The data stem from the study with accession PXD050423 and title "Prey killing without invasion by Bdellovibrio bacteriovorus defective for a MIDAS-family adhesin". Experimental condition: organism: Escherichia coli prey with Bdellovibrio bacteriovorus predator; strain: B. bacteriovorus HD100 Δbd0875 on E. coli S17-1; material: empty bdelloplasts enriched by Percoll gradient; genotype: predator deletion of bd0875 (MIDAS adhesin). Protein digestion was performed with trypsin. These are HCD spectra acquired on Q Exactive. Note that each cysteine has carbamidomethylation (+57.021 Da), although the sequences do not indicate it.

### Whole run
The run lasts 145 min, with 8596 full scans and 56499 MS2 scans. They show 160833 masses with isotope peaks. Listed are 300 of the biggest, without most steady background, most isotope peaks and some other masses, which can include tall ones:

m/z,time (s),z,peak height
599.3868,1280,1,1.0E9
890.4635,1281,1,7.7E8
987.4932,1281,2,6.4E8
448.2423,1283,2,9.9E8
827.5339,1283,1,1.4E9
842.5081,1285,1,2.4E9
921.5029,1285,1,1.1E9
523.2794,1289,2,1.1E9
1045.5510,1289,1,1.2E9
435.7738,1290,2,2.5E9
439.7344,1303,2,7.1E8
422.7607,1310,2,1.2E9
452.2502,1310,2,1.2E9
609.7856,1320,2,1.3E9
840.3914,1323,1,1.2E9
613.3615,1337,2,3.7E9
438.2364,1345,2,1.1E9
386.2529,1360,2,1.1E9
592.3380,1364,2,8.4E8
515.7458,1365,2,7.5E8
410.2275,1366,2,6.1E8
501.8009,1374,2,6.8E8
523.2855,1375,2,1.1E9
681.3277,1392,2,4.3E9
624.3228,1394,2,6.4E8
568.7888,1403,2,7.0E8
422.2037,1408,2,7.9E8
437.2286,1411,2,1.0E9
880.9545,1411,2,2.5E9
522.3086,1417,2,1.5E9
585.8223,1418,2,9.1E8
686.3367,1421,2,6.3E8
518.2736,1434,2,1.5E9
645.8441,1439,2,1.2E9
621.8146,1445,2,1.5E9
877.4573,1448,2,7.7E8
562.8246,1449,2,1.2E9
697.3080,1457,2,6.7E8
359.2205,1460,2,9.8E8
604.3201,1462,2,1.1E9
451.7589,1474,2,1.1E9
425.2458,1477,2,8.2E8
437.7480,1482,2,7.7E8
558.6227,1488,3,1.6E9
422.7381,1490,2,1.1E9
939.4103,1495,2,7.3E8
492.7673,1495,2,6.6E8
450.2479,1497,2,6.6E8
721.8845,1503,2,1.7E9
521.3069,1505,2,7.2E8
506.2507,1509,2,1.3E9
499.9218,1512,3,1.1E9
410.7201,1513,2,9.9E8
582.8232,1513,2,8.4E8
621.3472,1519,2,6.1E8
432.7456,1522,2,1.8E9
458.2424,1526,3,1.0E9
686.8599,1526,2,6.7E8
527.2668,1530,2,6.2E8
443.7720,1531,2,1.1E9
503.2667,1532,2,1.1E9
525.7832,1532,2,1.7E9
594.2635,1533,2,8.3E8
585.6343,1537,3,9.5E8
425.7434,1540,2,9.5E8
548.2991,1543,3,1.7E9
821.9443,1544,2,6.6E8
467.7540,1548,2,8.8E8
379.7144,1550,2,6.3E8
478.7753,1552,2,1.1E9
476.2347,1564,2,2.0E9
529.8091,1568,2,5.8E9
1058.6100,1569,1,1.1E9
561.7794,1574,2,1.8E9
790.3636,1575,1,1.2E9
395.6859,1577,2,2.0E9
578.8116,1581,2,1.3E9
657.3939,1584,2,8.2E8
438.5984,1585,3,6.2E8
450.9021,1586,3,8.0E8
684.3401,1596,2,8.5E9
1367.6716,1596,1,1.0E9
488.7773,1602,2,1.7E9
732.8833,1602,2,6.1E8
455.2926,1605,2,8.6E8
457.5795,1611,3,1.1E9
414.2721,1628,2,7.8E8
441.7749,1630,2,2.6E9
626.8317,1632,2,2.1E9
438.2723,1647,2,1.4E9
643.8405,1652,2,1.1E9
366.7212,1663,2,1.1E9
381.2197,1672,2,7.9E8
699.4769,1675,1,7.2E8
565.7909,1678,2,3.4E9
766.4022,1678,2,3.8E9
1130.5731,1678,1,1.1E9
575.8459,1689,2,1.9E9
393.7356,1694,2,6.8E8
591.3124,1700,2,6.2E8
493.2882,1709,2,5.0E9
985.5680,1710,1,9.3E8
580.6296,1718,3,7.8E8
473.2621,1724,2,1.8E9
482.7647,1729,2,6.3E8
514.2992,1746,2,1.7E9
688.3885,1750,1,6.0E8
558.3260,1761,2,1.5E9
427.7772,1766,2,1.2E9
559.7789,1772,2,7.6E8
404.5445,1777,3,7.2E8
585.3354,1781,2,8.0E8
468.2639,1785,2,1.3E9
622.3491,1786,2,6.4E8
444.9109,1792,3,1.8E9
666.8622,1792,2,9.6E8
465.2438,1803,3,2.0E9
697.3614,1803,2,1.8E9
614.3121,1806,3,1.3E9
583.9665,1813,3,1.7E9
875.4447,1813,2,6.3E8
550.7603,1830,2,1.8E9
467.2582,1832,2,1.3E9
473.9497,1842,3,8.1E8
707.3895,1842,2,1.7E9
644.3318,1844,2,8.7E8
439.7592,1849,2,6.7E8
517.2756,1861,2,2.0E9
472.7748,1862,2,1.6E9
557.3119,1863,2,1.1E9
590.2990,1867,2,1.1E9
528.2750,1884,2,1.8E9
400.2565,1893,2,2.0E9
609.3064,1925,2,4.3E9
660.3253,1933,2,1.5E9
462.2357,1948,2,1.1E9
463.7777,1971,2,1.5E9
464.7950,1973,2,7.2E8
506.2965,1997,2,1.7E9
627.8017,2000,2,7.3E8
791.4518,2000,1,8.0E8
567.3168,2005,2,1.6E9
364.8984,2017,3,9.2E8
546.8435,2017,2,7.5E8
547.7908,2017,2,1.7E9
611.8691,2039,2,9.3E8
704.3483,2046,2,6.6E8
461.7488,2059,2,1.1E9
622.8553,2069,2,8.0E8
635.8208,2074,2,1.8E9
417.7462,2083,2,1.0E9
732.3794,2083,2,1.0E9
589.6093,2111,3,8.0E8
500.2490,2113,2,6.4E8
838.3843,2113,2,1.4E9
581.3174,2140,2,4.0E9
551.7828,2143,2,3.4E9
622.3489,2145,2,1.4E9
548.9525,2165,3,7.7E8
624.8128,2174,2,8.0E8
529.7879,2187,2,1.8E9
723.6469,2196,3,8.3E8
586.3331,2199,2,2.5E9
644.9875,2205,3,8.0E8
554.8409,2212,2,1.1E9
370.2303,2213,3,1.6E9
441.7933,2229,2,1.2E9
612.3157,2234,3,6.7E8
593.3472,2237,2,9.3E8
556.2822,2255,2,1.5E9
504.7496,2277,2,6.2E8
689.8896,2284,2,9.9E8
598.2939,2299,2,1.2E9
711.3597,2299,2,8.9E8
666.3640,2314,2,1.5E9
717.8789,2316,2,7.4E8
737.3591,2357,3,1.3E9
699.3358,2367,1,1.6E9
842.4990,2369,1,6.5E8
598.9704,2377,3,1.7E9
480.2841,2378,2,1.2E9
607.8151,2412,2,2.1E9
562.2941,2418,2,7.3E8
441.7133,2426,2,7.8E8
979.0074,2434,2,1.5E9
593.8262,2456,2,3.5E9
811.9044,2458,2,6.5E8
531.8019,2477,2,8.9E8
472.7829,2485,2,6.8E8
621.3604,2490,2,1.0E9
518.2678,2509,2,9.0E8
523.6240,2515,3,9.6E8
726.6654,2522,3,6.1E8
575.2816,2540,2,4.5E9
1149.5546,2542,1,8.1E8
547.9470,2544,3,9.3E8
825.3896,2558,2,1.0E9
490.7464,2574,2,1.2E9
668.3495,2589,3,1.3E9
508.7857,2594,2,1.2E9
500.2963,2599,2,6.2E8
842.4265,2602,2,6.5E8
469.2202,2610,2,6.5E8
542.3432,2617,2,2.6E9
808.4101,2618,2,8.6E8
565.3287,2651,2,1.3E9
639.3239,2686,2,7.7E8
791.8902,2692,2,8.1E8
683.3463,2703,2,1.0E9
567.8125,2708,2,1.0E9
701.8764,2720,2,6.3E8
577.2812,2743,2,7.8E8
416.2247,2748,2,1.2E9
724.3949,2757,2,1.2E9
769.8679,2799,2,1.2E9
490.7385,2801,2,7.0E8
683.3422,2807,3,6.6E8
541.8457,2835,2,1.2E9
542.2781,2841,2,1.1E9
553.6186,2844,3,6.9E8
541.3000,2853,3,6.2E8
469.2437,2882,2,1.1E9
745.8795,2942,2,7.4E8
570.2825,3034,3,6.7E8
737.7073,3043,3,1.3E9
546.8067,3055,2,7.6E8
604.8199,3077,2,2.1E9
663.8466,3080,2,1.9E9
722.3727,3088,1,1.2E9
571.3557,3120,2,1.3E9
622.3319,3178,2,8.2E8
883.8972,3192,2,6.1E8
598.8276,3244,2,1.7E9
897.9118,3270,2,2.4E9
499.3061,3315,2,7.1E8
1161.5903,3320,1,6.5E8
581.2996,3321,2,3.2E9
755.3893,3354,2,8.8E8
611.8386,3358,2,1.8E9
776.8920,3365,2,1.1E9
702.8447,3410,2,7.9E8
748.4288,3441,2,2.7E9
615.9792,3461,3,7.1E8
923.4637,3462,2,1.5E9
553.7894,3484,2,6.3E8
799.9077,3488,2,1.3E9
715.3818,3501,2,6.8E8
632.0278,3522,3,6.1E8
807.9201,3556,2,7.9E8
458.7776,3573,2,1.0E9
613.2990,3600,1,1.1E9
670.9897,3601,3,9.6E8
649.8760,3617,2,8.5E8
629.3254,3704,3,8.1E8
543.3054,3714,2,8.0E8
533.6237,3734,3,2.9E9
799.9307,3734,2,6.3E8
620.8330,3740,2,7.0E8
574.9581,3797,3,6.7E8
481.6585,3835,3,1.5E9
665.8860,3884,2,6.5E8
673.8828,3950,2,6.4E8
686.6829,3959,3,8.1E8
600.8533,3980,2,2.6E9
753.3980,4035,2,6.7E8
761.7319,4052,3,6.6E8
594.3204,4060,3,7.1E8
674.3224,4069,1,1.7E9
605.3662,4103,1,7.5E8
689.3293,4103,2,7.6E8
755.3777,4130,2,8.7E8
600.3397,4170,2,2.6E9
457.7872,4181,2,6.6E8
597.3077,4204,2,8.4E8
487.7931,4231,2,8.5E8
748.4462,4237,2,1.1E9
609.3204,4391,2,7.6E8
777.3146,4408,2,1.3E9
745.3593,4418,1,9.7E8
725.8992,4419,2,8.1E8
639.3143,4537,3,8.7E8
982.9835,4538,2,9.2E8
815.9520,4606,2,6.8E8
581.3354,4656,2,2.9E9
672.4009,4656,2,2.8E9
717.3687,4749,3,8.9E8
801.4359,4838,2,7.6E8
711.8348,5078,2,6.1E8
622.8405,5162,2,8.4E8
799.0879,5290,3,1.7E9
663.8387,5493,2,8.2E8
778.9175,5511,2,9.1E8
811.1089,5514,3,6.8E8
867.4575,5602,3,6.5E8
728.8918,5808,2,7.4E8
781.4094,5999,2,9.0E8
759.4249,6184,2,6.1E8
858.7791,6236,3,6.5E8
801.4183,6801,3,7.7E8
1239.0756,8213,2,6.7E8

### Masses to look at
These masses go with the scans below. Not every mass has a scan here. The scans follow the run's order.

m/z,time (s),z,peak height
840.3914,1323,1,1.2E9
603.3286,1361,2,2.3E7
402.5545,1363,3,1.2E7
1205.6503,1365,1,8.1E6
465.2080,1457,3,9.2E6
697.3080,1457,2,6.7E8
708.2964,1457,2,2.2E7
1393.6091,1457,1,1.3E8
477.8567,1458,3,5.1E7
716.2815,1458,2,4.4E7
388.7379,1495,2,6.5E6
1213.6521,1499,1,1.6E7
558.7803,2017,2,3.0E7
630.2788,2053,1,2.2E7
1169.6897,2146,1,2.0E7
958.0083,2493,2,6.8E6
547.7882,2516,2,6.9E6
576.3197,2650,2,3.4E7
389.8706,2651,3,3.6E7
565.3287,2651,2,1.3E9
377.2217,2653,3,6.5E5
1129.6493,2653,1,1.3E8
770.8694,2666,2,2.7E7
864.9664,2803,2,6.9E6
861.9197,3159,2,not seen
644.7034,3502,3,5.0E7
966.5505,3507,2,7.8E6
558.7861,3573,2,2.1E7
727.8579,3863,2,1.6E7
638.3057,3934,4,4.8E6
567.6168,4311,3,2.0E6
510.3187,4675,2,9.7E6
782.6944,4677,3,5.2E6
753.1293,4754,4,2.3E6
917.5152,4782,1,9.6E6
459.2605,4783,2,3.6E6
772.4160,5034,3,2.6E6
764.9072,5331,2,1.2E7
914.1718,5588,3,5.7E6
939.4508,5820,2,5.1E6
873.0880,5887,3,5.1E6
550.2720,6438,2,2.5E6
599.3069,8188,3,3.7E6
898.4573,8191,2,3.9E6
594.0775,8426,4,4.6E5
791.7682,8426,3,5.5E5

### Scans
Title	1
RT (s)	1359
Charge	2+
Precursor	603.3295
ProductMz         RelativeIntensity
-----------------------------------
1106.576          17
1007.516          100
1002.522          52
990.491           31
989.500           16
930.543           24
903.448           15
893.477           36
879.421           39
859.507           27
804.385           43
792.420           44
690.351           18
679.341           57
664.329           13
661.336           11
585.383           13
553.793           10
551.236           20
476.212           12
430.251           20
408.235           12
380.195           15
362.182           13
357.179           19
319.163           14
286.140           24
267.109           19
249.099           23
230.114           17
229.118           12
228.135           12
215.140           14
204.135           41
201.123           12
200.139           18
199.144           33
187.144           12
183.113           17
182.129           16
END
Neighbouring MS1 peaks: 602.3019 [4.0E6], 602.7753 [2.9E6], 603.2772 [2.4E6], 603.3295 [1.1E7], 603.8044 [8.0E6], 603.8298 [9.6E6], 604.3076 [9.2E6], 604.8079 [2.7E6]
Proposed peptide: VVNTLGAPIDGK plus a sodium ion in place of a proton (+21.982 Da), site not determined (confidence 0.90)
Interpreted peaks: 204.14 -> y2 +GK, 679.34 -> y7, 792.42 -> y8 +L, 893.48 -> y9 +T, 1007.52 -> y10 +N, 1106.58 -> y11 +V, 553.79 -> y11^2, 199.14 -> b2 +VV, 1002.52 -> b10, 661.34 -> y7-H2O, 989.50 -> y10-H2O, 990.49 -> y10-NH3, 187.14 -> internal TL-CO, 215.14 -> internal TL

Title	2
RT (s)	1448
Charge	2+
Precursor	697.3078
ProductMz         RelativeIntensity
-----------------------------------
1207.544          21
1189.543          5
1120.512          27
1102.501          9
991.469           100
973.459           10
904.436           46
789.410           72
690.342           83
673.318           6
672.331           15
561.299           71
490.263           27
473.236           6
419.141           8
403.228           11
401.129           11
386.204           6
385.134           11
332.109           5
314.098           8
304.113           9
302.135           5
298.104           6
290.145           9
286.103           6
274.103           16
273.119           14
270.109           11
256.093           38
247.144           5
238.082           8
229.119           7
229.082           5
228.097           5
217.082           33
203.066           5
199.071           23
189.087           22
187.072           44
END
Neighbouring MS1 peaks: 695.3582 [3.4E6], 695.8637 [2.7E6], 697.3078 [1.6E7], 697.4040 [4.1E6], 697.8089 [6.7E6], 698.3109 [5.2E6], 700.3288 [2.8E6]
Proposed peptide: DASESDVEASLDR (confidence 0.99)
Interpreted peaks: 290.15 -> y2 +DR, 403.23 -> y3 +L, 490.26 -> y4 +S, 561.30 -> y5 +A, 690.34 -> y6 +E, 789.41 -> y7 +V, 904.44 -> y8 +D, 991.47 -> y9 +S, 1120.51 -> y10 +E, 1207.54 -> y11 +S, 187.07 -> b2 +DA, 274.10 -> b3 +S, 273.12 -> y2-NH3, 386.20 -> y3-NH3, 473.24 -> y4-NH3, 672.33 -> y6-H2O, 673.32 -> y6-NH3, 973.46 -> y9-H2O, 1102.50 -> y10-H2O, 1189.54 -> y11-H2O, 256.09 -> b3-H2O, 385.13 -> b4-H2O, 189.09 -> internal SE-CO, 199.07 -> internal SE-H2O, 203.07 -> internal SD, 217.08 -> internal SE, 229.12 -> internal VE, 286.10 -> internal SES-H2O, 302.14 -> internal SDV, 304.11 -> internal SES, 314.10 -> internal ESD-H2O, 332.11 -> internal ESD, 419.14 -> internal SESD

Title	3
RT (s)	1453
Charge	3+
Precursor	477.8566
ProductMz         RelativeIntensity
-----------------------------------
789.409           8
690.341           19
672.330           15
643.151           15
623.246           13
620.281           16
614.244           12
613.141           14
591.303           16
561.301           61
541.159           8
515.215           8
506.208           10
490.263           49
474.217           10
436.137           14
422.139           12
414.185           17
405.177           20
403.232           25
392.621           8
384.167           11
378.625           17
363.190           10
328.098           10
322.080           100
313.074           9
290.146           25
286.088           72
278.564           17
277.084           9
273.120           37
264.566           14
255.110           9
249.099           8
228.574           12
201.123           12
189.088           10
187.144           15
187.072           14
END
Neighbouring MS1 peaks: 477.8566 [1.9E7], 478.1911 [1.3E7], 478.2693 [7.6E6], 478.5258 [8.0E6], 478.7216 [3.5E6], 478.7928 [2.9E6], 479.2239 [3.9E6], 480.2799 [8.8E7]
Against scan 2, the neutral mass is about 37.95 Da heavier. Recurring here: that scan's b2, y2, y3, y4, y5, y6 and y7.
Proposed peptide: DASESDVEASLDR + a calcium ion in place of two protons (+37.947 Da) (site open) (confidence 0.90)
Interpreted peaks: 290.15 -> y2 +DR, 403.23 -> y3 +L, 490.26 -> y4 +S, 561.30 -> y5 +A, 690.34 -> y6 +E, 789.41 -> y7 +V, 623.25 -> y11^2, 187.07 -> b2 +DA, 643.15 -> b6, 273.12 -> y2-NH3, 672.33 -> y6-H2O, 614.24 -> y11-H2O^2

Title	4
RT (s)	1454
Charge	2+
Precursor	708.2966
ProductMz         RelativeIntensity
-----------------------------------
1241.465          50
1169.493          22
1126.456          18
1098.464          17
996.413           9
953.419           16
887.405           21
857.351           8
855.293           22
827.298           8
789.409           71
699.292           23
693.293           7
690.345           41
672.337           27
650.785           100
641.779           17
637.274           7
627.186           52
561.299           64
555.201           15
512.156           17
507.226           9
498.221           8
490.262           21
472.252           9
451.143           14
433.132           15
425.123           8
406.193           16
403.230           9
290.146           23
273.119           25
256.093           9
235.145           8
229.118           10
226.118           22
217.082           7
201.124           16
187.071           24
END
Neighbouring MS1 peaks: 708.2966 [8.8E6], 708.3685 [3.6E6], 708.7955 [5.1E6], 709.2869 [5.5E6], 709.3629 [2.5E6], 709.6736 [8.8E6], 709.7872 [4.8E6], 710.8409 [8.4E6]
Relative to scan 2, this peptide measures about 21.98 Da heavier. Recurring here: scan 2's b2, y2, y3, y4, y5, y6 and y7.
Proposed peptide: DASESDVEASLDR with a sodium ion in place of a proton (+21.982 Da); the site is not settled (confidence 0.90)
Interpreted peaks: 290.15 -> y2 +DR, 403.23 -> y3 +L, 490.26 -> y4 +S, 561.30 -> y5 +A, 690.35 -> y6 +E, 789.41 -> y7 +V, 650.79 -> y12^2, 187.07 -> b2 +DA, 425.12 -> b4 +SE(na), 512.16 -> b5 +S, 627.19 -> b6 +D, 855.29 -> b8 +VE, 1126.46 -> b11 +ASL, 273.12 -> y2-NH3, 472.25 -> y4-H2O, 672.34 -> y6-H2O, 887.41 -> y8-NH3, 641.78 -> y12-H2O^2, 256.09 -> b3-H2O, 827.30 -> a8, 699.29 -> parent-H2O^2, 201.12 -> internal SL, 229.12 -> internal VE

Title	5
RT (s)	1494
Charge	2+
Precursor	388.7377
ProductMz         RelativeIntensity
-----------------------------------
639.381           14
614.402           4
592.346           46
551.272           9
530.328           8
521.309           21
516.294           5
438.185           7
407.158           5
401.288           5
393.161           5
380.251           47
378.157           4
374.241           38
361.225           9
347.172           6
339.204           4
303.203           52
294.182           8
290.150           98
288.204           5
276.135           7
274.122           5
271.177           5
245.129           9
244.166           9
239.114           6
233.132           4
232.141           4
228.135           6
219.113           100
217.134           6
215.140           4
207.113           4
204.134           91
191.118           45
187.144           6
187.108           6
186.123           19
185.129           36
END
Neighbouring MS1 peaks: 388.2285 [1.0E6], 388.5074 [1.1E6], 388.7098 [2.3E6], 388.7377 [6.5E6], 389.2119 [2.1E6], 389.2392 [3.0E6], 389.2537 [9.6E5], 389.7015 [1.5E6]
Proposed peptide: AIAFAVGK (confidence 0.99)
Interpreted peaks: 204.13 -> y2 +GK, 303.20 -> y3 +V, 374.24 -> y4 +A, 521.31 -> y5 +F, 592.35 -> y6 +A, 185.13 -> b2 +AI, 186.12 -> y2-H2O, 187.11 -> y2-NH3, 228.14 -> internal AVG, 290.15 -> internal AFA

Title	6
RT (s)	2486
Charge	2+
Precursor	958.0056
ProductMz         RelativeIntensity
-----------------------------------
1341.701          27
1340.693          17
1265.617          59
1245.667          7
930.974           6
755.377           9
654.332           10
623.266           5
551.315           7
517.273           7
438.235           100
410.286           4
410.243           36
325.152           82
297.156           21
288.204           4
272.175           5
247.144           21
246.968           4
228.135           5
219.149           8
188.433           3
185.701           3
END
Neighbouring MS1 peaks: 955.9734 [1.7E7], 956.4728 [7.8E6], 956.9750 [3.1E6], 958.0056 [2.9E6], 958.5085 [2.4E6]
Proposed peptide: (pyro)-QNVLLVPQEGVTHNAQGK (confidence 0.90)
Interpreted peaks: 517.27 -> y5, 654.33 -> y6 +H, 755.38 -> y7 +T, 1265.62 -> y12, 325.15 -> b3 +(pyro)-QNV, 438.24 -> b4 +L, 551.32 -> b5 +L, 297.16 -> a3, 410.24 -> a4

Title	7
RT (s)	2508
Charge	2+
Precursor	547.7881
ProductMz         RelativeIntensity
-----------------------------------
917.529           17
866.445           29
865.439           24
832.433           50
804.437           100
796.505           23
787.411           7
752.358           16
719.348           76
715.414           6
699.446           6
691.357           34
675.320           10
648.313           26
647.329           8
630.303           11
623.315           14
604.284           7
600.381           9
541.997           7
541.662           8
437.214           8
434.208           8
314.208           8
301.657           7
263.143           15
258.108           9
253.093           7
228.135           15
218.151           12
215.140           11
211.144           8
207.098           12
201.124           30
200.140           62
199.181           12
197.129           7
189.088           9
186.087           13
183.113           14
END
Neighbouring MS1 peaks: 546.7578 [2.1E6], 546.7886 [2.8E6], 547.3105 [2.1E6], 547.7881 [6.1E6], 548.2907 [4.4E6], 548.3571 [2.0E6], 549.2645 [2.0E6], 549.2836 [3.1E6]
Proposed peptide: VYLDNAMIR (confidence 0.40)
Interpreted peaks: 719.35 -> y6, 832.43 -> y7 +L, 263.14 -> b2 +VY

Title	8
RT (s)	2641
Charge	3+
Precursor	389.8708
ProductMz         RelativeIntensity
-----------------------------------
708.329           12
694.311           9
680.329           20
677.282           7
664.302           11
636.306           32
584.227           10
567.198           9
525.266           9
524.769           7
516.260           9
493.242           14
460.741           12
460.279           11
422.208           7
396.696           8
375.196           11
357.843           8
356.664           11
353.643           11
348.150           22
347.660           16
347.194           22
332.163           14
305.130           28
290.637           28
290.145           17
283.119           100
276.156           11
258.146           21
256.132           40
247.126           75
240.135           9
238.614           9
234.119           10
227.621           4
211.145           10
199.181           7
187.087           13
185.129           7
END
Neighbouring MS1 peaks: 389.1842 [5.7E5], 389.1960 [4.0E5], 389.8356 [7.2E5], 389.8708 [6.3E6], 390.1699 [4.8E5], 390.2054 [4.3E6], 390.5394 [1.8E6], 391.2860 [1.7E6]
Proposed peptide: TQLIDVIAEK, carrying a calcium ion in place of two protons (+37.947 Da) at an undetermined site (confidence 0.40)
Interpreted peaks: 276.16 -> y2 +EK, 347.19 -> y3 +A, 460.28 -> y4 +I, 356.66 -> y6^2 +D(ca)V, 708.33 -> b6, 258.15 -> y2-H2O, 694.31 -> y6-H2O, 347.66 -> y6-H2O^2, 348.15 -> y6-NH3^2, 460.74 -> y8-H2O^2, 524.77 -> y9-H2O^2, 525.27 -> y9-NH3^2, 680.33 -> a6

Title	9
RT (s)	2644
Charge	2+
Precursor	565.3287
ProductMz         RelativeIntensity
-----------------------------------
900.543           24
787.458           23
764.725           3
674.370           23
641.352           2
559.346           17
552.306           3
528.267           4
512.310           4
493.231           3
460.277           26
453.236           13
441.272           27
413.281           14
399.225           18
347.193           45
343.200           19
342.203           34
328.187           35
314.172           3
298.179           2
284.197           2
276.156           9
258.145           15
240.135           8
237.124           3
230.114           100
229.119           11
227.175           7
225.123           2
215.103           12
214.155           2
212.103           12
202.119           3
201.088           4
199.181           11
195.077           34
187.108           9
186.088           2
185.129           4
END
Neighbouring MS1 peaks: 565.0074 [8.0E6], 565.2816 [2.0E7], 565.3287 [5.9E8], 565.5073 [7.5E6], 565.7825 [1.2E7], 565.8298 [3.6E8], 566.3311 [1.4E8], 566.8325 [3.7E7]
Proposed peptide: TQLIDVIAEK (confidence 0.99)
Interpreted peaks: 276.16 -> y2 +EK, 347.19 -> y3 +A, 460.28 -> y4 +I, 559.35 -> y5 +V, 674.37 -> y6 +D, 787.46 -> y7 +I, 900.54 -> y8 +L, 230.11 -> b2 +TQ, 343.20 -> b3 +L, 258.15 -> y2-H2O, 212.10 -> b2-H2O, 202.12 -> a2, 185.13 -> internal IA, 187.11 -> internal DV-CO, 199.18 -> internal LI-CO, 201.09 -> internal AE, 215.10 -> internal DV, 227.18 -> internal LI, 229.12 -> internal ID, 284.20 -> internal VIA, 314.17 -> internal IAE, 328.19 -> internal IDV, 342.20 -> internal LID, 399.23 -> internal DVIA, 441.27 -> internal LIDV

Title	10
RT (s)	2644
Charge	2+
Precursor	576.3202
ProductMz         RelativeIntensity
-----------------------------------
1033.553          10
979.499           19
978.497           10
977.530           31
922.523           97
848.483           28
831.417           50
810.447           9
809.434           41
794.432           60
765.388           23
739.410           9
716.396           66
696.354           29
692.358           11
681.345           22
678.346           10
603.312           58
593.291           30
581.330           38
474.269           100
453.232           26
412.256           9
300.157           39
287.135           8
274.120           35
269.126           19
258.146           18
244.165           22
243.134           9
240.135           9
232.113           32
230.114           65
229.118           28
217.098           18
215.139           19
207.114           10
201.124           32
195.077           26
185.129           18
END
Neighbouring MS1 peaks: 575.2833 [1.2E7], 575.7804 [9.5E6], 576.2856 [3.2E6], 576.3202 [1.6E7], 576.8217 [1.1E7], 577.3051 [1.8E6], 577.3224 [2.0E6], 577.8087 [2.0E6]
Against scan 9, the neutral mass is about 21.98 Da heavier. Recurring here: scan 9's b2. Moved by the same mass: that scan's y6 to 696.35, y7 to 809.43, y8 to 922.52.
Proposed peptide: TQLIDVIAEK plus a sodium ion in place of a proton (+21.982 Da), site not determined (confidence 0.90)
Interpreted peaks: 696.35 -> y6, 809.43 -> y7 +I, 922.52 -> y8 +L, 230.11 -> b2 +TQ, 593.29 -> b5 +LID(na), 692.36 -> b6 +V, 258.15 -> y2-H2O, 678.35 -> y6-H2O, 1033.55 -> y9-NH3

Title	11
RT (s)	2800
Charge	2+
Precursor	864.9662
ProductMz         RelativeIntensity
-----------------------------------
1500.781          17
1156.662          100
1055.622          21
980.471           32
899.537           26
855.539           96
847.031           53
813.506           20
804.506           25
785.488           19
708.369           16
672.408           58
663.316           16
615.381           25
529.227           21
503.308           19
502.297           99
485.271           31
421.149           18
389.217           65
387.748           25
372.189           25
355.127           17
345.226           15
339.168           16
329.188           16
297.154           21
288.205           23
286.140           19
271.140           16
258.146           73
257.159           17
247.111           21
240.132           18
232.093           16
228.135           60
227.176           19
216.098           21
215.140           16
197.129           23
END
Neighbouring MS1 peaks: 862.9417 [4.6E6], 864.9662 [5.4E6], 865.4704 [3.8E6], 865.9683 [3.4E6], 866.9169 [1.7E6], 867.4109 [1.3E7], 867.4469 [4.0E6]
Proposed peptide: GNSSGAVTGVNLGILNQK (confidence 0.90)
Interpreted peaks: 389.22 -> y3 +NQK, 502.30 -> y4 +L, 615.38 -> y5 +I, 672.41 -> y6 +G, 785.49 -> y7 +L, 899.54 -> y8 +N, 1055.62 -> y10 +GV, 1156.66 -> y11 +T, 257.16 -> y2-H2O, 258.15 -> y2-NH3, 372.19 -> y3-NH3, 485.27 -> y4-NH3, 216.10 -> internal SGA, 227.18 -> internal IL, 228.14 -> internal NL, 232.09 -> internal SSG, 271.14 -> internal GVN

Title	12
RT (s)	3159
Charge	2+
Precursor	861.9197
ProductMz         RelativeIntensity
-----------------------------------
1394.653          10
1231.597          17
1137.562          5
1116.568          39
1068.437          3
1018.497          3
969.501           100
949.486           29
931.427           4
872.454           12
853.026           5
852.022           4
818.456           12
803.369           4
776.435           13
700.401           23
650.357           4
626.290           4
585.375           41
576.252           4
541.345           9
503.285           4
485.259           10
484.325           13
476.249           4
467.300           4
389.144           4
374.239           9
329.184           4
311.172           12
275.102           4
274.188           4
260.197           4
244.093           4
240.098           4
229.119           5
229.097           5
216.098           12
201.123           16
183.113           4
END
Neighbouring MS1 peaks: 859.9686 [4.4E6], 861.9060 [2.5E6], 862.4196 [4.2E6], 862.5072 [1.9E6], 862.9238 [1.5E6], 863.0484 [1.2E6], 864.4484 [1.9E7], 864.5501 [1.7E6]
Proposed peptide: LSQYDFPGDDTPIVR (confidence 0.99)
Interpreted peaks: 274.19 -> y2 +VR, 484.33 -> y4 +PI, 585.38 -> y5 +T, 700.40 -> y6 +D, 872.45 -> y8 +GD, 969.50 -> y9 +P, 485.26 -> y9^2, 1116.57 -> y10 +F, 1231.60 -> y11 +D, 1394.65 -> y12 +Y, 201.12 -> b2 +LS, 329.18 -> b3 +Q, 467.30 -> y4-NH3, 476.25 -> y9-H2O^2, 183.11 -> b2-H2O, 311.17 -> b3-H2O, 216.10 -> internal SQ

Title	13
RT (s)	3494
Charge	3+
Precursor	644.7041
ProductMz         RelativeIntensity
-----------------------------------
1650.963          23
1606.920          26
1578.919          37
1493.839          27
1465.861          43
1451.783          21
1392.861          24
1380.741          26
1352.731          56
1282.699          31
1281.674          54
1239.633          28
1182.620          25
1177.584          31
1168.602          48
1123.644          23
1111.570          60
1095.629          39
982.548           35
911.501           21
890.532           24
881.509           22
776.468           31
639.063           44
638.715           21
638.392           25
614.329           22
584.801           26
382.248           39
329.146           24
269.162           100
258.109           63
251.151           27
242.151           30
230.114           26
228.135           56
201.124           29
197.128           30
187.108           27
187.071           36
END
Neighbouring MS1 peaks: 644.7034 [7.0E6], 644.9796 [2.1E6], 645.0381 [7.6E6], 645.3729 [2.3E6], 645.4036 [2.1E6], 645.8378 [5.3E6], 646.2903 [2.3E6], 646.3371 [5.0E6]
Proposed peptide: VAGEALSRPVVSDGLVLIH (confidence 0.55)
Interpreted peaks: 269.16 -> y2 +IH, 382.25 -> y3 +L, 881.51 -> y17^2, 228.14 -> b3 +VAG, 1281.67 -> b13, 1451.78 -> b15 +GL, 251.15 -> y2-H2O, 258.11 -> internal AGE, 329.15 -> internal AGEA

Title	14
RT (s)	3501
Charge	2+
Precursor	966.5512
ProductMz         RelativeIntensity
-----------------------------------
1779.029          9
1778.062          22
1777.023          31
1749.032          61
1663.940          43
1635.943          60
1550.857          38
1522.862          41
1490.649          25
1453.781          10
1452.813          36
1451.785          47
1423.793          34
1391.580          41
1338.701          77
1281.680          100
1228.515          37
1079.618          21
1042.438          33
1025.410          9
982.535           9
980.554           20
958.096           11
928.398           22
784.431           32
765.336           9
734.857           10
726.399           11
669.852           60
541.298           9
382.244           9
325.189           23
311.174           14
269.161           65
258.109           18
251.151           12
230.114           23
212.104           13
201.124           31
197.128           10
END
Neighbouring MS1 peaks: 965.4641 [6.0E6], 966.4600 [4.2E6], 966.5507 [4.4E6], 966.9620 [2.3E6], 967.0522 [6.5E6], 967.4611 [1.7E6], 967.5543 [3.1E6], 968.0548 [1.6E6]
Proposed peptide: VAGEALSRPVVSDGLVLIH (confidence 0.99)
Interpreted peaks: 269.16 -> y2 +IH, 382.24 -> y3 +L, 541.30 -> b6, 784.43 -> b8 +SR, 980.55 -> b10 +PV, 1079.62 -> b11 +V, 1281.68 -> b13 +SD, 1338.70 -> b14 +G, 669.85 -> b14^2, 1451.79 -> b15 +L, 726.40 -> b15^2, 1550.86 -> b16 +V, 1663.94 -> b17 +L, 1777.02 -> b18 +I, 251.15 -> y2-H2O, 1423.79 -> a15, 1522.86 -> a16, 1635.94 -> a17, 1749.03 -> a18, 197.13 -> internal PV, 201.12 -> internal LS, 258.11 -> internal AGE

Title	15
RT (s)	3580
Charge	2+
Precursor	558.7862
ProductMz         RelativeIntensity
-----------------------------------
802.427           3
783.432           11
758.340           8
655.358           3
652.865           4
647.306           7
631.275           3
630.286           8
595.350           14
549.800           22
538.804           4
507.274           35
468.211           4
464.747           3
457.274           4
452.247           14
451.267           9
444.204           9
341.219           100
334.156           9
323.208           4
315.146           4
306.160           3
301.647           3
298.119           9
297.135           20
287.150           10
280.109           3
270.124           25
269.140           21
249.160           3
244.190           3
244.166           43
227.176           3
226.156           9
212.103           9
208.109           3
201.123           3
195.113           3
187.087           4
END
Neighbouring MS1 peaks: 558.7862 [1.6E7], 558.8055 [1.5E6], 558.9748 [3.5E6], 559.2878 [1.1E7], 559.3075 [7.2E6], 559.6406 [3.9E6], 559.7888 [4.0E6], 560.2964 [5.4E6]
Proposed peptide: QWFWQPPK (confidence 0.99)
Interpreted peaks: 244.17 -> y2 +PK, 341.22 -> y3 +P, 655.36 -> y5 +WQ, 802.43 -> y6 +F, 315.15 -> b2 +QW, 226.16 -> y2-H2O, 323.21 -> y3-H2O, 451.27 -> y4-H2O, 297.14 -> b2-H2O, 298.12 -> b2-NH3, 444.20 -> b3-H2O, 630.29 -> b4-H2O, 758.34 -> b5-H2O, 287.15 -> a2, 195.11 -> internal PP, 306.16 -> internal WF-CO, 334.16 -> internal WF

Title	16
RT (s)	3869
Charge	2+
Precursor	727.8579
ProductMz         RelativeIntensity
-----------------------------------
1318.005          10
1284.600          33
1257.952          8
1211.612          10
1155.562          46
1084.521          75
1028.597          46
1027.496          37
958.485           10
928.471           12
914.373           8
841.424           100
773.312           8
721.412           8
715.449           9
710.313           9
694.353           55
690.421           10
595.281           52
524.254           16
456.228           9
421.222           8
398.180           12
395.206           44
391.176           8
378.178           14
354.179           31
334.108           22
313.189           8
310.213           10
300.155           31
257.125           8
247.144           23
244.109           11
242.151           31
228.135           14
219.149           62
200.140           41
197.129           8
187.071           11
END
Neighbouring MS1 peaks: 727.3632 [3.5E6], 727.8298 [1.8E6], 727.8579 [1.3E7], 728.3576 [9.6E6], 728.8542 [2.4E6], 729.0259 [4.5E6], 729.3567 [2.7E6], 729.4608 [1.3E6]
Proposed peptide: AVEAGWFVAEYGR (confidence 0.99)
Interpreted peaks: 395.21 -> y3 +YGR, 524.25 -> y4 +E, 595.28 -> y5 +A, 694.35 -> y6 +V, 841.42 -> y7 +F, 421.22 -> y7^2, 1027.50 -> y8 +W, 1084.52 -> y9 +G, 1155.56 -> y10 +A, 1284.60 -> y11 +E, 300.16 -> b3 +AVE, 378.18 -> y3-NH3, 219.15 -> internal FV-CO, 244.11 -> internal GW, 247.14 -> internal FV, 391.18 -> internal GWF

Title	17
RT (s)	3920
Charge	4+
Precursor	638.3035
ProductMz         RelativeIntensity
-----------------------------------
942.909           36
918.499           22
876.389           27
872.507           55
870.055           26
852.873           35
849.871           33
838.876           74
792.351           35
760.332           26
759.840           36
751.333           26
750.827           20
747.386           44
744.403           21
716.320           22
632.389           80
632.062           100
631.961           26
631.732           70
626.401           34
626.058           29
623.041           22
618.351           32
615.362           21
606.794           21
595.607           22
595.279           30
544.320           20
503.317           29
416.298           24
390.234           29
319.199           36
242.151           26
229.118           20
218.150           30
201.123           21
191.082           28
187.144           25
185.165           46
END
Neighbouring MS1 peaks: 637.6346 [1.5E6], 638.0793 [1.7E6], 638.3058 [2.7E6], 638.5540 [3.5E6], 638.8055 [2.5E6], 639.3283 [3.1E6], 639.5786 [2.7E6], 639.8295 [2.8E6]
Proposed peptide: YWDDRDTPRPESWVEDIATAK (confidence 0.90)
Interpreted peaks: 218.15 -> y2 +AK, 319.20 -> y3 +T, 390.23 -> y4 +A, 503.32 -> y5 +I, 618.35 -> y6 +D, 747.39 -> y7 +E, 716.32 -> b11^2, 759.84 -> b12^2 +S, 852.87 -> b13^2 +W, 201.12 -> y2-NH3, 750.83 -> b12-H2O^2, 751.33 -> b12-NH3^2

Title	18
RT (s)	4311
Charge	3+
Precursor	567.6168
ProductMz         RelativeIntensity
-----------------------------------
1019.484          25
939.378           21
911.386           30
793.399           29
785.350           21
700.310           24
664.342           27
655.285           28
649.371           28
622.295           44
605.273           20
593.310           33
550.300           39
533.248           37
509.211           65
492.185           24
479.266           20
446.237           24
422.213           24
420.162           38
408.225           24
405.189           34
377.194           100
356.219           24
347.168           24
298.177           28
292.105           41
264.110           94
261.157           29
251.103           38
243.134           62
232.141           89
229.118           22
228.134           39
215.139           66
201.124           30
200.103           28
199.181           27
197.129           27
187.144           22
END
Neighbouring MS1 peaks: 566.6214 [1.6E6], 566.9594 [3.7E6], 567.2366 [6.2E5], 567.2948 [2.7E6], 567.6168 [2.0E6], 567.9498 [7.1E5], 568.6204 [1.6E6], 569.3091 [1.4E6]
Proposed peptide: ATGTSEMAPALVAAFGGK plus a sodium ion in place of a proton (+21.982 Da), site not determined (confidence 0.40)
Interpreted peaks: 261.16 -> y3 +GGK, 408.23 -> y4 +F, 479.27 -> y5 +A, 550.30 -> y6 +A, 649.37 -> y7 +V, 939.38 -> b10

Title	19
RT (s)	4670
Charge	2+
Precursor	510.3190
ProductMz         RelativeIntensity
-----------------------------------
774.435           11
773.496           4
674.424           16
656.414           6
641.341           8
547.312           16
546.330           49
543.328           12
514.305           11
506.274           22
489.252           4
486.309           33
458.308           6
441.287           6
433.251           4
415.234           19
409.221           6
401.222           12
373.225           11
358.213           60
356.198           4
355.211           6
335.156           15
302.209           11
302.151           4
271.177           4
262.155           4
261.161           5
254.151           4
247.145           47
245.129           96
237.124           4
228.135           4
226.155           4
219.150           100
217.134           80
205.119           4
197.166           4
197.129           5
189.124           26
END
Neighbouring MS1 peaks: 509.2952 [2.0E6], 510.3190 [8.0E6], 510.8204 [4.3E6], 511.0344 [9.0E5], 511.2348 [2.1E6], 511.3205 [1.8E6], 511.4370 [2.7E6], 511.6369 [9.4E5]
Proposed peptide: VFVKPFLGI (confidence 0.99)
Interpreted peaks: 189.12 -> y2 +GI, 302.21 -> y3 +L, 546.33 -> y5 +PF, 674.42 -> y6 +K, 773.50 -> y7 +V, 247.15 -> b2 +VF, 219.15 -> a2, 358.21 -> internal PFL, 373.23 -> internal KPF, 415.23 -> internal PFLG, 486.31 -> internal KPFL

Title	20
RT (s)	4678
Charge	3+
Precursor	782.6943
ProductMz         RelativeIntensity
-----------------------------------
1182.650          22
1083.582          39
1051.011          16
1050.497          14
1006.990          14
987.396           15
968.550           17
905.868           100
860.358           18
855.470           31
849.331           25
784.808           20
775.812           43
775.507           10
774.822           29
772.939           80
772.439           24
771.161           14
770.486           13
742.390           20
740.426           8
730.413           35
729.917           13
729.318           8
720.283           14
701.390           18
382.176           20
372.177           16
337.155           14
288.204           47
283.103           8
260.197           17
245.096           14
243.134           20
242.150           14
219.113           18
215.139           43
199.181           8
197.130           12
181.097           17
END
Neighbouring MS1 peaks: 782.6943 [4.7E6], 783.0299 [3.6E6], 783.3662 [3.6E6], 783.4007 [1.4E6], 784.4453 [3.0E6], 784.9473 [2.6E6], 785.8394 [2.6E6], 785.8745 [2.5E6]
Proposed peptide: not identified

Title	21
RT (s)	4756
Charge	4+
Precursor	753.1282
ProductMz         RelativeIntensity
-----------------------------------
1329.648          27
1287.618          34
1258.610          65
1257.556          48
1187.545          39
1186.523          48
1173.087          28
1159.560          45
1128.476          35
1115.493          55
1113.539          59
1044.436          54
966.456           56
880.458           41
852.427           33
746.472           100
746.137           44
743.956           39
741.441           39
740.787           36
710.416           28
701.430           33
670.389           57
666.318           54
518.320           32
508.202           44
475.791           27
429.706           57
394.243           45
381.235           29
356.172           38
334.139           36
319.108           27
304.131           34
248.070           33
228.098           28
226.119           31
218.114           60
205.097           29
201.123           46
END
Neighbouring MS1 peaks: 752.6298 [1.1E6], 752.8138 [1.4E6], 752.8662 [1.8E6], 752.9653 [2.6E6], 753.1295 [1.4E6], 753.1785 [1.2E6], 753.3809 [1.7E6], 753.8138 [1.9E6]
Proposed peptide: no peptide assigned

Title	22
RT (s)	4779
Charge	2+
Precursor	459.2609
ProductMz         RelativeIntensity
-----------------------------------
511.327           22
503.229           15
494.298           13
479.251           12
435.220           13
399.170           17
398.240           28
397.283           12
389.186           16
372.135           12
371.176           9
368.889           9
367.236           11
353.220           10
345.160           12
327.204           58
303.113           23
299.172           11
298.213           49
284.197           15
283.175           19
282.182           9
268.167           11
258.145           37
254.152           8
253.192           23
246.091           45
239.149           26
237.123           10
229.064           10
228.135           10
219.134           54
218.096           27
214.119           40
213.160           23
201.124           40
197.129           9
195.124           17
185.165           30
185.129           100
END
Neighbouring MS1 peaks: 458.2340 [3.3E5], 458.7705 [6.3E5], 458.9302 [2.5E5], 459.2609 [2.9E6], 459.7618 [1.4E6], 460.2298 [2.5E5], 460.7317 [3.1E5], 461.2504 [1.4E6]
Proposed peptide: IAIVNMGSL (confidence 0.98)
Interpreted peaks: 219.13 -> y2 +SL, 185.13 -> b2 +IA, 298.21 -> b3 +I, 397.28 -> b4 +V, 511.33 -> b5 +N, 201.12 -> y2-H2O, 258.15 -> y3-H2O, 389.19 -> y4-H2O, 503.23 -> y5-H2O, 494.30 -> b5-NH3, 284.20 -> internal AIV, 303.11 -> internal NMG, 327.20 -> internal IVN, 345.16 -> internal VNM, 398.24 -> internal AIVN

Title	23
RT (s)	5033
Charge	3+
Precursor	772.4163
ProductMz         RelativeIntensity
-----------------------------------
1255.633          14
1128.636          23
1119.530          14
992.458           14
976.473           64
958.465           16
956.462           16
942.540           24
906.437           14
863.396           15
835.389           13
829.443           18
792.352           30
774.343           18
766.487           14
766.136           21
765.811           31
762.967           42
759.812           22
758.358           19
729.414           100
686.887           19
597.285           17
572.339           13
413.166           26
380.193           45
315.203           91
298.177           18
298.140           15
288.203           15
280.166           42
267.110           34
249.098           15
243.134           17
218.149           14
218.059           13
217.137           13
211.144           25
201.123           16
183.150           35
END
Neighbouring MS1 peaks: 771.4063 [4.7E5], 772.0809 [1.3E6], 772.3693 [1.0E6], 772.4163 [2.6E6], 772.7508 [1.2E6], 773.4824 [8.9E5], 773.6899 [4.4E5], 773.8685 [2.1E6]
Proposed peptide: EHIPEADLAPLSVLEQSGLPAK at M+1 (confidence 0.90)
Interpreted peaks: 218.15 -> y2 +AK, 315.20 -> y3 +P, 572.34 -> y6 +SGL, 829.44 -> y8 +EQ, 1128.64 -> y11 +SVL, 267.11 -> b2 +EH, 380.19 -> b3 +I, 792.35 -> b7, 976.47 -> b9 +LA, 201.12 -> y2-NH3, 298.18 -> y3-NH3, 249.10 -> b2-H2O, 774.34 -> b7-H2O, 958.47 -> b9-H2O, 1255.63 -> b12-H2O, 183.15 -> internal IP-CO, 211.14 -> internal IP, 243.13 -> internal LE, 298.14 -> internal PEA, 413.17 -> internal PEAD, 597.29 -> internal PEADLA

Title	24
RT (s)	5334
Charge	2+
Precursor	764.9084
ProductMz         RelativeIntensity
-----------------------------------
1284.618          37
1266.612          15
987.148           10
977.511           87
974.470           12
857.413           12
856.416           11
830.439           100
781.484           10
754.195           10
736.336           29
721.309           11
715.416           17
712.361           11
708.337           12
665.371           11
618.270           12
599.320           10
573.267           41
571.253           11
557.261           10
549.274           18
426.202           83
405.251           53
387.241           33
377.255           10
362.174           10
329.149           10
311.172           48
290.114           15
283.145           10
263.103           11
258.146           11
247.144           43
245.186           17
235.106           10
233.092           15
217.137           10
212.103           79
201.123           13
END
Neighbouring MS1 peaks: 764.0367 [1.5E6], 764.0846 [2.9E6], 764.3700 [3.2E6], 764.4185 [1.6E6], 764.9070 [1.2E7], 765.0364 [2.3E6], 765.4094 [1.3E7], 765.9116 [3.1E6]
Proposed peptide: KLYPNVDFYSGII (confidence 0.90)
Interpreted peaks: 245.19 -> y2 +II, 405.25 -> b3 +KLY, 715.42 -> b6 +PNV, 830.44 -> b7 +D, 977.51 -> b8 +F, 1284.62 -> b11 +YSG, 387.24 -> b3-H2O, 599.32 -> b5-NH3, 1266.61 -> b11-H2O, 377.26 -> a3, 258.15 -> internal SGI, 311.17 -> internal PNV, 362.17 -> internal VDF, 426.20 -> internal PNVD, 573.27 -> internal PNVDF

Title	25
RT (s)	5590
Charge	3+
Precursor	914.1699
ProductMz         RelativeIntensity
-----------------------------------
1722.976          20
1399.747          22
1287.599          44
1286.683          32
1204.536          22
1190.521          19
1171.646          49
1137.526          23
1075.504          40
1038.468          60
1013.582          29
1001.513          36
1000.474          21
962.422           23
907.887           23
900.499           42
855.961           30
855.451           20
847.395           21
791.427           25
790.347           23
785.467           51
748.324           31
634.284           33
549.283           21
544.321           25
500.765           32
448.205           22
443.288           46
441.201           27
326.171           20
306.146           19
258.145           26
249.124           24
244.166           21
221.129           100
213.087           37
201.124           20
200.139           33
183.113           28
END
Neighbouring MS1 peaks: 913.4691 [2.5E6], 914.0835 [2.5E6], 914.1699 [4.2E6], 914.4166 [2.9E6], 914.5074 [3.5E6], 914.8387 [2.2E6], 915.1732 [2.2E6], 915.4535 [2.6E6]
Proposed peptide: QVEISPVHQPLLLDGTLDQLQQLR (confidence 0.90)
Interpreted peaks: 544.32 -> y4, 785.47 -> y6 +QL, 900.50 -> y7 +D, 1013.58 -> y8 +L, 1171.65 -> y10 +GT, 1286.68 -> y11 +D, 1399.75 -> y12 +L, 1722.98 -> y15 +PLL, 1001.51 -> b9-NH3, 500.77 -> b9-H2O^2, 549.28 -> b10-H2O^2, 855.45 -> b16-H2O^2, 855.96 -> b16-NH3^2, 200.14 -> a2

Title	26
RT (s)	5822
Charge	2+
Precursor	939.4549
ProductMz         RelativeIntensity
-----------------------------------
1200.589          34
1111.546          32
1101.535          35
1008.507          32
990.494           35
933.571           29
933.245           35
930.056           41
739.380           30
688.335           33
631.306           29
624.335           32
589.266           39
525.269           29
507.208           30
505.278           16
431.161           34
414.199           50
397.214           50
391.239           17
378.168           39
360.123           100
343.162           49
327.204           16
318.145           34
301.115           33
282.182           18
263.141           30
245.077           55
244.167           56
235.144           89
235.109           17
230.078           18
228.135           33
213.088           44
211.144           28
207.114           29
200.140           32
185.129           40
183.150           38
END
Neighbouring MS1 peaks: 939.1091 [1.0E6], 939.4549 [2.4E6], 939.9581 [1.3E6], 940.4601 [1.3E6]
Proposed peptide: YVDEIFSGLDYANFPK (confidence 0.99)
Interpreted peaks: 244.17 -> y2 +PK, 391.24 -> y3 +F, 505.28 -> y4 +N, 739.38 -> y6 +YA, 1111.55 -> y10, 263.14 -> b2 +YV, 378.17 -> b3 +D, 507.21 -> b4 +E, 235.14 -> a2

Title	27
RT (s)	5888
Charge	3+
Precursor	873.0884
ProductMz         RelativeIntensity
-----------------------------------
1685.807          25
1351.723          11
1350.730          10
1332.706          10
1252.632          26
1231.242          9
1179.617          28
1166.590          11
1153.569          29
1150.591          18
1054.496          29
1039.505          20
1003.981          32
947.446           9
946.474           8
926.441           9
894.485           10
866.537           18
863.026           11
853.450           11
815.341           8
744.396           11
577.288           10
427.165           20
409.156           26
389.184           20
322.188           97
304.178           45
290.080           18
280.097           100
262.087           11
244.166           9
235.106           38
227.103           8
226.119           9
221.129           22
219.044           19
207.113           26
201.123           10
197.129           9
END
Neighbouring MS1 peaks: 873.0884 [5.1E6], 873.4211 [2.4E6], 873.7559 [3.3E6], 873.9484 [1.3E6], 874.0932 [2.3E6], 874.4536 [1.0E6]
Proposed peptide: AIHPQYLAQQISHFAADDAIFTC (confidence 0.99)
Interpreted peaks: 280.10 -> y2 +TC, 427.17 -> y3 +F, 322.19 -> b3 +AIH, 894.49 -> b8, 1150.59 -> b10 +QQ, 1350.73 -> b12 +IS, 744.40 -> b13^2 +H, 853.45 -> b15^2 +FA, 946.47 -> b17^2 +AD, 1003.98 -> b18^2 +D, 1039.51 -> b19^2 +A, 262.09 -> y2-H2O, 409.16 -> y3-H2O, 304.18 -> b3-H2O, 1332.71 -> b12-H2O, 201.12 -> internal IS, 226.12 -> internal PQ, 389.18 -> internal PQY, 1351.72 -> b12 isotope

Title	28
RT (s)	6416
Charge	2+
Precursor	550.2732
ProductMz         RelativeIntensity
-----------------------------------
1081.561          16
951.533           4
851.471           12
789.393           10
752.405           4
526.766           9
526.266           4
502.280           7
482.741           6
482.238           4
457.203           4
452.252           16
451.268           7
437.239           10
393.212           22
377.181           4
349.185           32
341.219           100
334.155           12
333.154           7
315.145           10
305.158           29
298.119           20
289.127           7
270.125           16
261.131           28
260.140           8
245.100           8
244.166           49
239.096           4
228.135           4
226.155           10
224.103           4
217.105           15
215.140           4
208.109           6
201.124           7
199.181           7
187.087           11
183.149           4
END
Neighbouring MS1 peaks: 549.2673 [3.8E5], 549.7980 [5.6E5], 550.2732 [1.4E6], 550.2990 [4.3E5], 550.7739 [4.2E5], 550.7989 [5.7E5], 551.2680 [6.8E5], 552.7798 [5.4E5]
Relative to scan 15, the neutral mass is about 17.03 Da lighter. Recurring here: that scan's y2 and y3. Shifted by that mass: scan 15's b2 to 298.12.
Proposed peptide: (pyro)-QWFWQPPK (confidence 0.90)
Interpreted peaks: 244.17 -> y2 +PK, 341.22 -> y3 +P, 298.12 -> b2 +(pyro)-QW, 226.16 -> y2-H2O, 451.27 -> y4-H2O, 452.25 -> y4-NH3, 270.13 -> a2

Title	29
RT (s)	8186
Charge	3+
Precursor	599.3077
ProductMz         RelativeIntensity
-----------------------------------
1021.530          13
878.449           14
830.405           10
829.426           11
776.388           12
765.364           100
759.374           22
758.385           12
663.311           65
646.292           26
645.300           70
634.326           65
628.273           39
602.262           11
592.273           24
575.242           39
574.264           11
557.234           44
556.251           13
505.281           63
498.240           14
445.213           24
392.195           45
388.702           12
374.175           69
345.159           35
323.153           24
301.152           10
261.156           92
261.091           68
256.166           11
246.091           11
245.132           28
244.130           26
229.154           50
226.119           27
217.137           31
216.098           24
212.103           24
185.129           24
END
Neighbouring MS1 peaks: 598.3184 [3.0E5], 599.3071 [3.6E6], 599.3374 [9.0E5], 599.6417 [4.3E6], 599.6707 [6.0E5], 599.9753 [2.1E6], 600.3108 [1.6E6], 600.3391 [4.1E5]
Proposed peptide: QTFNTAIAAIMELMNK (confidence 0.99)
Interpreted peaks: 261.16 -> y2 +NK, 392.20 -> y3 +M, 505.28 -> y4 +L, 634.33 -> y5 +E, 765.36 -> y6 +M, 878.45 -> y7 +I, 592.27 -> b5, 663.31 -> b6 +A, 776.39 -> b7 +I, 244.13 -> y2-NH3, 212.10 -> b2-H2O, 574.26 -> b5-H2O, 575.24 -> b5-NH3, 645.30 -> b6-H2O, 758.39 -> b7-H2O, 759.37 -> b7-NH3, 829.43 -> b8-H2O, 830.41 -> b8-NH3, 185.13 -> internal AI, 216.10 -> internal NT, 217.14 -> internal IM-CO, 245.13 -> internal IM, 246.09 -> internal MN, 256.17 -> internal AIA, 261.09 -> internal ME, 374.18 -> internal IME, 445.21 -> internal AIME

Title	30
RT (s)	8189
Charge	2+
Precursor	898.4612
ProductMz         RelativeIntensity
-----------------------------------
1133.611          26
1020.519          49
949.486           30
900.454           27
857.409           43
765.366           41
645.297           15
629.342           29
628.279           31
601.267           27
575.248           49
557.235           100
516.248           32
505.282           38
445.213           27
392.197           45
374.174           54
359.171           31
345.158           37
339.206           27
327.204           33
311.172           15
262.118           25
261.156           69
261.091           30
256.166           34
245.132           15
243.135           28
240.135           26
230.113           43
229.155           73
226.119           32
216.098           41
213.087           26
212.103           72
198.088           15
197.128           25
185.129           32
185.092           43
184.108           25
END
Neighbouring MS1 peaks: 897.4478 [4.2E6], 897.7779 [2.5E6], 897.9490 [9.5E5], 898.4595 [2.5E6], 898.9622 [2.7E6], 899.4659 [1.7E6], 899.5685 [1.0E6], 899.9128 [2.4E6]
Same neutral mass as scan 29, at another charge and at about the same time. The peaks in common include that scan's y2, y3, y4 and y6.
Proposed peptide: QTFNTAIAAIMELMNK (confidence 0.99)
Interpreted peaks: 261.16 -> y2 +NK, 392.20 -> y3 +M, 505.28 -> y4 +L, 765.37 -> y6 +ME, 949.49 -> y8 +AI, 1020.52 -> y9 +A, 1133.61 -> y10 +I, 230.11 -> b2 +QT, 212.10 -> b2-H2O, 213.09 -> b2-NH3, 359.17 -> b3-H2O, 575.25 -> b5-NH3, 645.30 -> b6-H2O, 900.45 -> b9-H2O, 256.17 -> internal AIA, 327.20 -> internal AIAA, 374.17 -> internal IME, 445.21 -> internal AIME

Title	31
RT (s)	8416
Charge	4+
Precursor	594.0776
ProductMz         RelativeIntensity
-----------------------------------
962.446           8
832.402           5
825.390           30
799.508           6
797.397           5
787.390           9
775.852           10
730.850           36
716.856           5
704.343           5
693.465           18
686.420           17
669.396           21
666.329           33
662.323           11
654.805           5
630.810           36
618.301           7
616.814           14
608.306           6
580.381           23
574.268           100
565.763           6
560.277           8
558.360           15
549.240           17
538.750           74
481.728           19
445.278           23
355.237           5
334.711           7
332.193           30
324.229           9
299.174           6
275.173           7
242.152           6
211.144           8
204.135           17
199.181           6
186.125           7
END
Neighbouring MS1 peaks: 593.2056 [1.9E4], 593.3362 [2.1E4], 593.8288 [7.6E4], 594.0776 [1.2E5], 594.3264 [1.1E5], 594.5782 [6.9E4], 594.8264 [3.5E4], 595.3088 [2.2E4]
Proposed peptide: RNYDIYHNALAELIQLLGAGK at M+1 (confidence 0.99)
Interpreted peaks: 204.14 -> y2 +GK, 275.17 -> y3 +A, 332.19 -> y4 +G, 445.28 -> y5 +L, 558.36 -> y6 +L, 686.42 -> y7 +Q, 799.51 -> y8 +I, 549.24 -> b4, 662.32 -> b5 +I, 825.39 -> b6 +Y, 962.45 -> b7 +H, 481.73 -> b7^2, 538.75 -> b8^2 +N, 574.27 -> b9^2 +A, 630.81 -> b10^2 +L, 666.33 -> b11^2 +A, 730.85 -> b12^2 +E, 787.39 -> b13^2 +L, 186.13 -> y2-H2O, 669.40 -> y7-NH3, 797.40 -> a6, 242.15 -> internal IQ, 299.17 -> internal NAL, 355.24 -> internal LIQ

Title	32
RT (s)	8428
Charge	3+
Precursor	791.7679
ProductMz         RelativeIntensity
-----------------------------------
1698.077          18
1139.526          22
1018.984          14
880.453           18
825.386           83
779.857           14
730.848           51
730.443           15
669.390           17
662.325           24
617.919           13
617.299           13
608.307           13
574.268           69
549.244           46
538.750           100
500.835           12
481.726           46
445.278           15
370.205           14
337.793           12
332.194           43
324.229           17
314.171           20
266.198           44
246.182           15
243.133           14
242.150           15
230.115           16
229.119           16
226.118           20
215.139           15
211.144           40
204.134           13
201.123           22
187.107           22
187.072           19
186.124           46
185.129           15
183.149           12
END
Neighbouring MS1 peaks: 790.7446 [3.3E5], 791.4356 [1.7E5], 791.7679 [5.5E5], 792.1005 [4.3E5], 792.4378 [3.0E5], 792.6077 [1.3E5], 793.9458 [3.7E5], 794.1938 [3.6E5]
Proposed peptide: RNYDIYHNALAELIQLLGAGK at M+1 (confidence 0.99)
Interpreted peaks: 204.13 -> y2 +GK, 332.19 -> y4 +GA, 445.28 -> y5 +L, 549.24 -> b4, 662.33 -> b5 +I, 825.39 -> b6 +Y, 481.73 -> b7^2 +H, 538.75 -> b8^2 +N, 574.27 -> b9^2 +A, 730.85 -> b12^2 +LAE, 186.12 -> y2-H2O, 187.11 -> y2-NH3, 669.39 -> y7-NH3, 185.13 -> internal AL, 201.12 -> internal DI-CO, 215.14 -> internal EL-CO, 229.12 -> internal DI, 242.15 -> internal IQ, 243.13 -> internal EL, 314.17 -> internal LAE

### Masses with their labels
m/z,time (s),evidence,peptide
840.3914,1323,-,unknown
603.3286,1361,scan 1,VVNTLGAPIDGK + a sodium ion in place of a proton (+21.982 Da) (site open)
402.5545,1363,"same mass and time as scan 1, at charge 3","VVNTLGAPIDGK, carrying a sodium ion in place of a proton (+21.982 Da) at an undetermined site"
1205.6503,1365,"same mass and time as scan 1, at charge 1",VVNTLGAPIDGK + a sodium ion in place of a proton (+21.982 Da) (site open)
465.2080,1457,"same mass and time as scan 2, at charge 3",DASESDVEASLDR
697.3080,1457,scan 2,DASESDVEASLDR
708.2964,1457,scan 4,DASESDVEASLDR + a sodium ion in place of a proton (+21.982 Da) (site open)
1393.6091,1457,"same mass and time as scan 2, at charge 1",DASESDVEASLDR
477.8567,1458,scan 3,"DASESDVEASLDR and a calcium ion in place of two protons (+37.947 Da), position not fixed by the fragments"
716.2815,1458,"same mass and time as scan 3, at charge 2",DASESDVEASLDR with a calcium ion in place of two protons (+37.947 Da) (unlocalised)
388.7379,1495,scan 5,AIAFAVGK
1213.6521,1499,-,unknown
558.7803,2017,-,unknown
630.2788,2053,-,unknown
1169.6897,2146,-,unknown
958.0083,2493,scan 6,(pyro)-QNVLLVPQEGVTHNAQGK
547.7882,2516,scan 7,VYLDNAMIR (only a guess)
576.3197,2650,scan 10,"TQLIDVIAEK and a sodium ion in place of a proton (+21.982 Da), position not fixed by the fragments"
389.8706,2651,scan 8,"TQLIDVIAEK plus a calcium ion in place of two protons (+37.947 Da), site not determined (only a guess)"
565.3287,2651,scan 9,TQLIDVIAEK
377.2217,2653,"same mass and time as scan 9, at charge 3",TQLIDVIAEK
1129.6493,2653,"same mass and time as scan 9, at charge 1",TQLIDVIAEK
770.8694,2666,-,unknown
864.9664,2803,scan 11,GNSSGAVTGVNLGILNQK
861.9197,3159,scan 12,LSQYDFPGDDTPIVR
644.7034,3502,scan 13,VAGEALSRPVVSDGLVLIH (uncertain)
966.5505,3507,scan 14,VAGEALSRPVVSDGLVLIH
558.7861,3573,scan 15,QWFWQPPK
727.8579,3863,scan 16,AVEAGWFVAEYGR
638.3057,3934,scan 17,YWDDRDTPRPESWVEDIATAK
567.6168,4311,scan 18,"ATGTSEMAPALVAAFGGK plus a sodium ion in place of a proton (+21.982 Da), site not determined (only a guess)"
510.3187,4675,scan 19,VFVKPFLGI
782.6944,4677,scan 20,unknown
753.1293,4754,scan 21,unknown
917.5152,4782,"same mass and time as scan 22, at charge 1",IAIVNMGSL
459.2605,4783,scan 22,IAIVNMGSL
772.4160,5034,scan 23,EHIPEADLAPLSVLEQSGLPAK at M+1
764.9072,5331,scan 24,KLYPNVDFYSGII
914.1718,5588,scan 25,QVEISPVHQPLLLDGTLDQLQQLR
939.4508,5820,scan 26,YVDEIFSGLDYANFPK
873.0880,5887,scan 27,AIHPQYLAQQISHFAADDAIFTC
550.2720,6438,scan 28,(pyro)-QWFWQPPK
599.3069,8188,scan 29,QTFNTAIAAIMELMNK
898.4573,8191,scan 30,QTFNTAIAAIMELMNK
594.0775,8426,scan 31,RNYDIYHNALAELIQLLGAGK at M+1
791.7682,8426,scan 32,RNYDIYHNALAELIQLLGAGK at M+1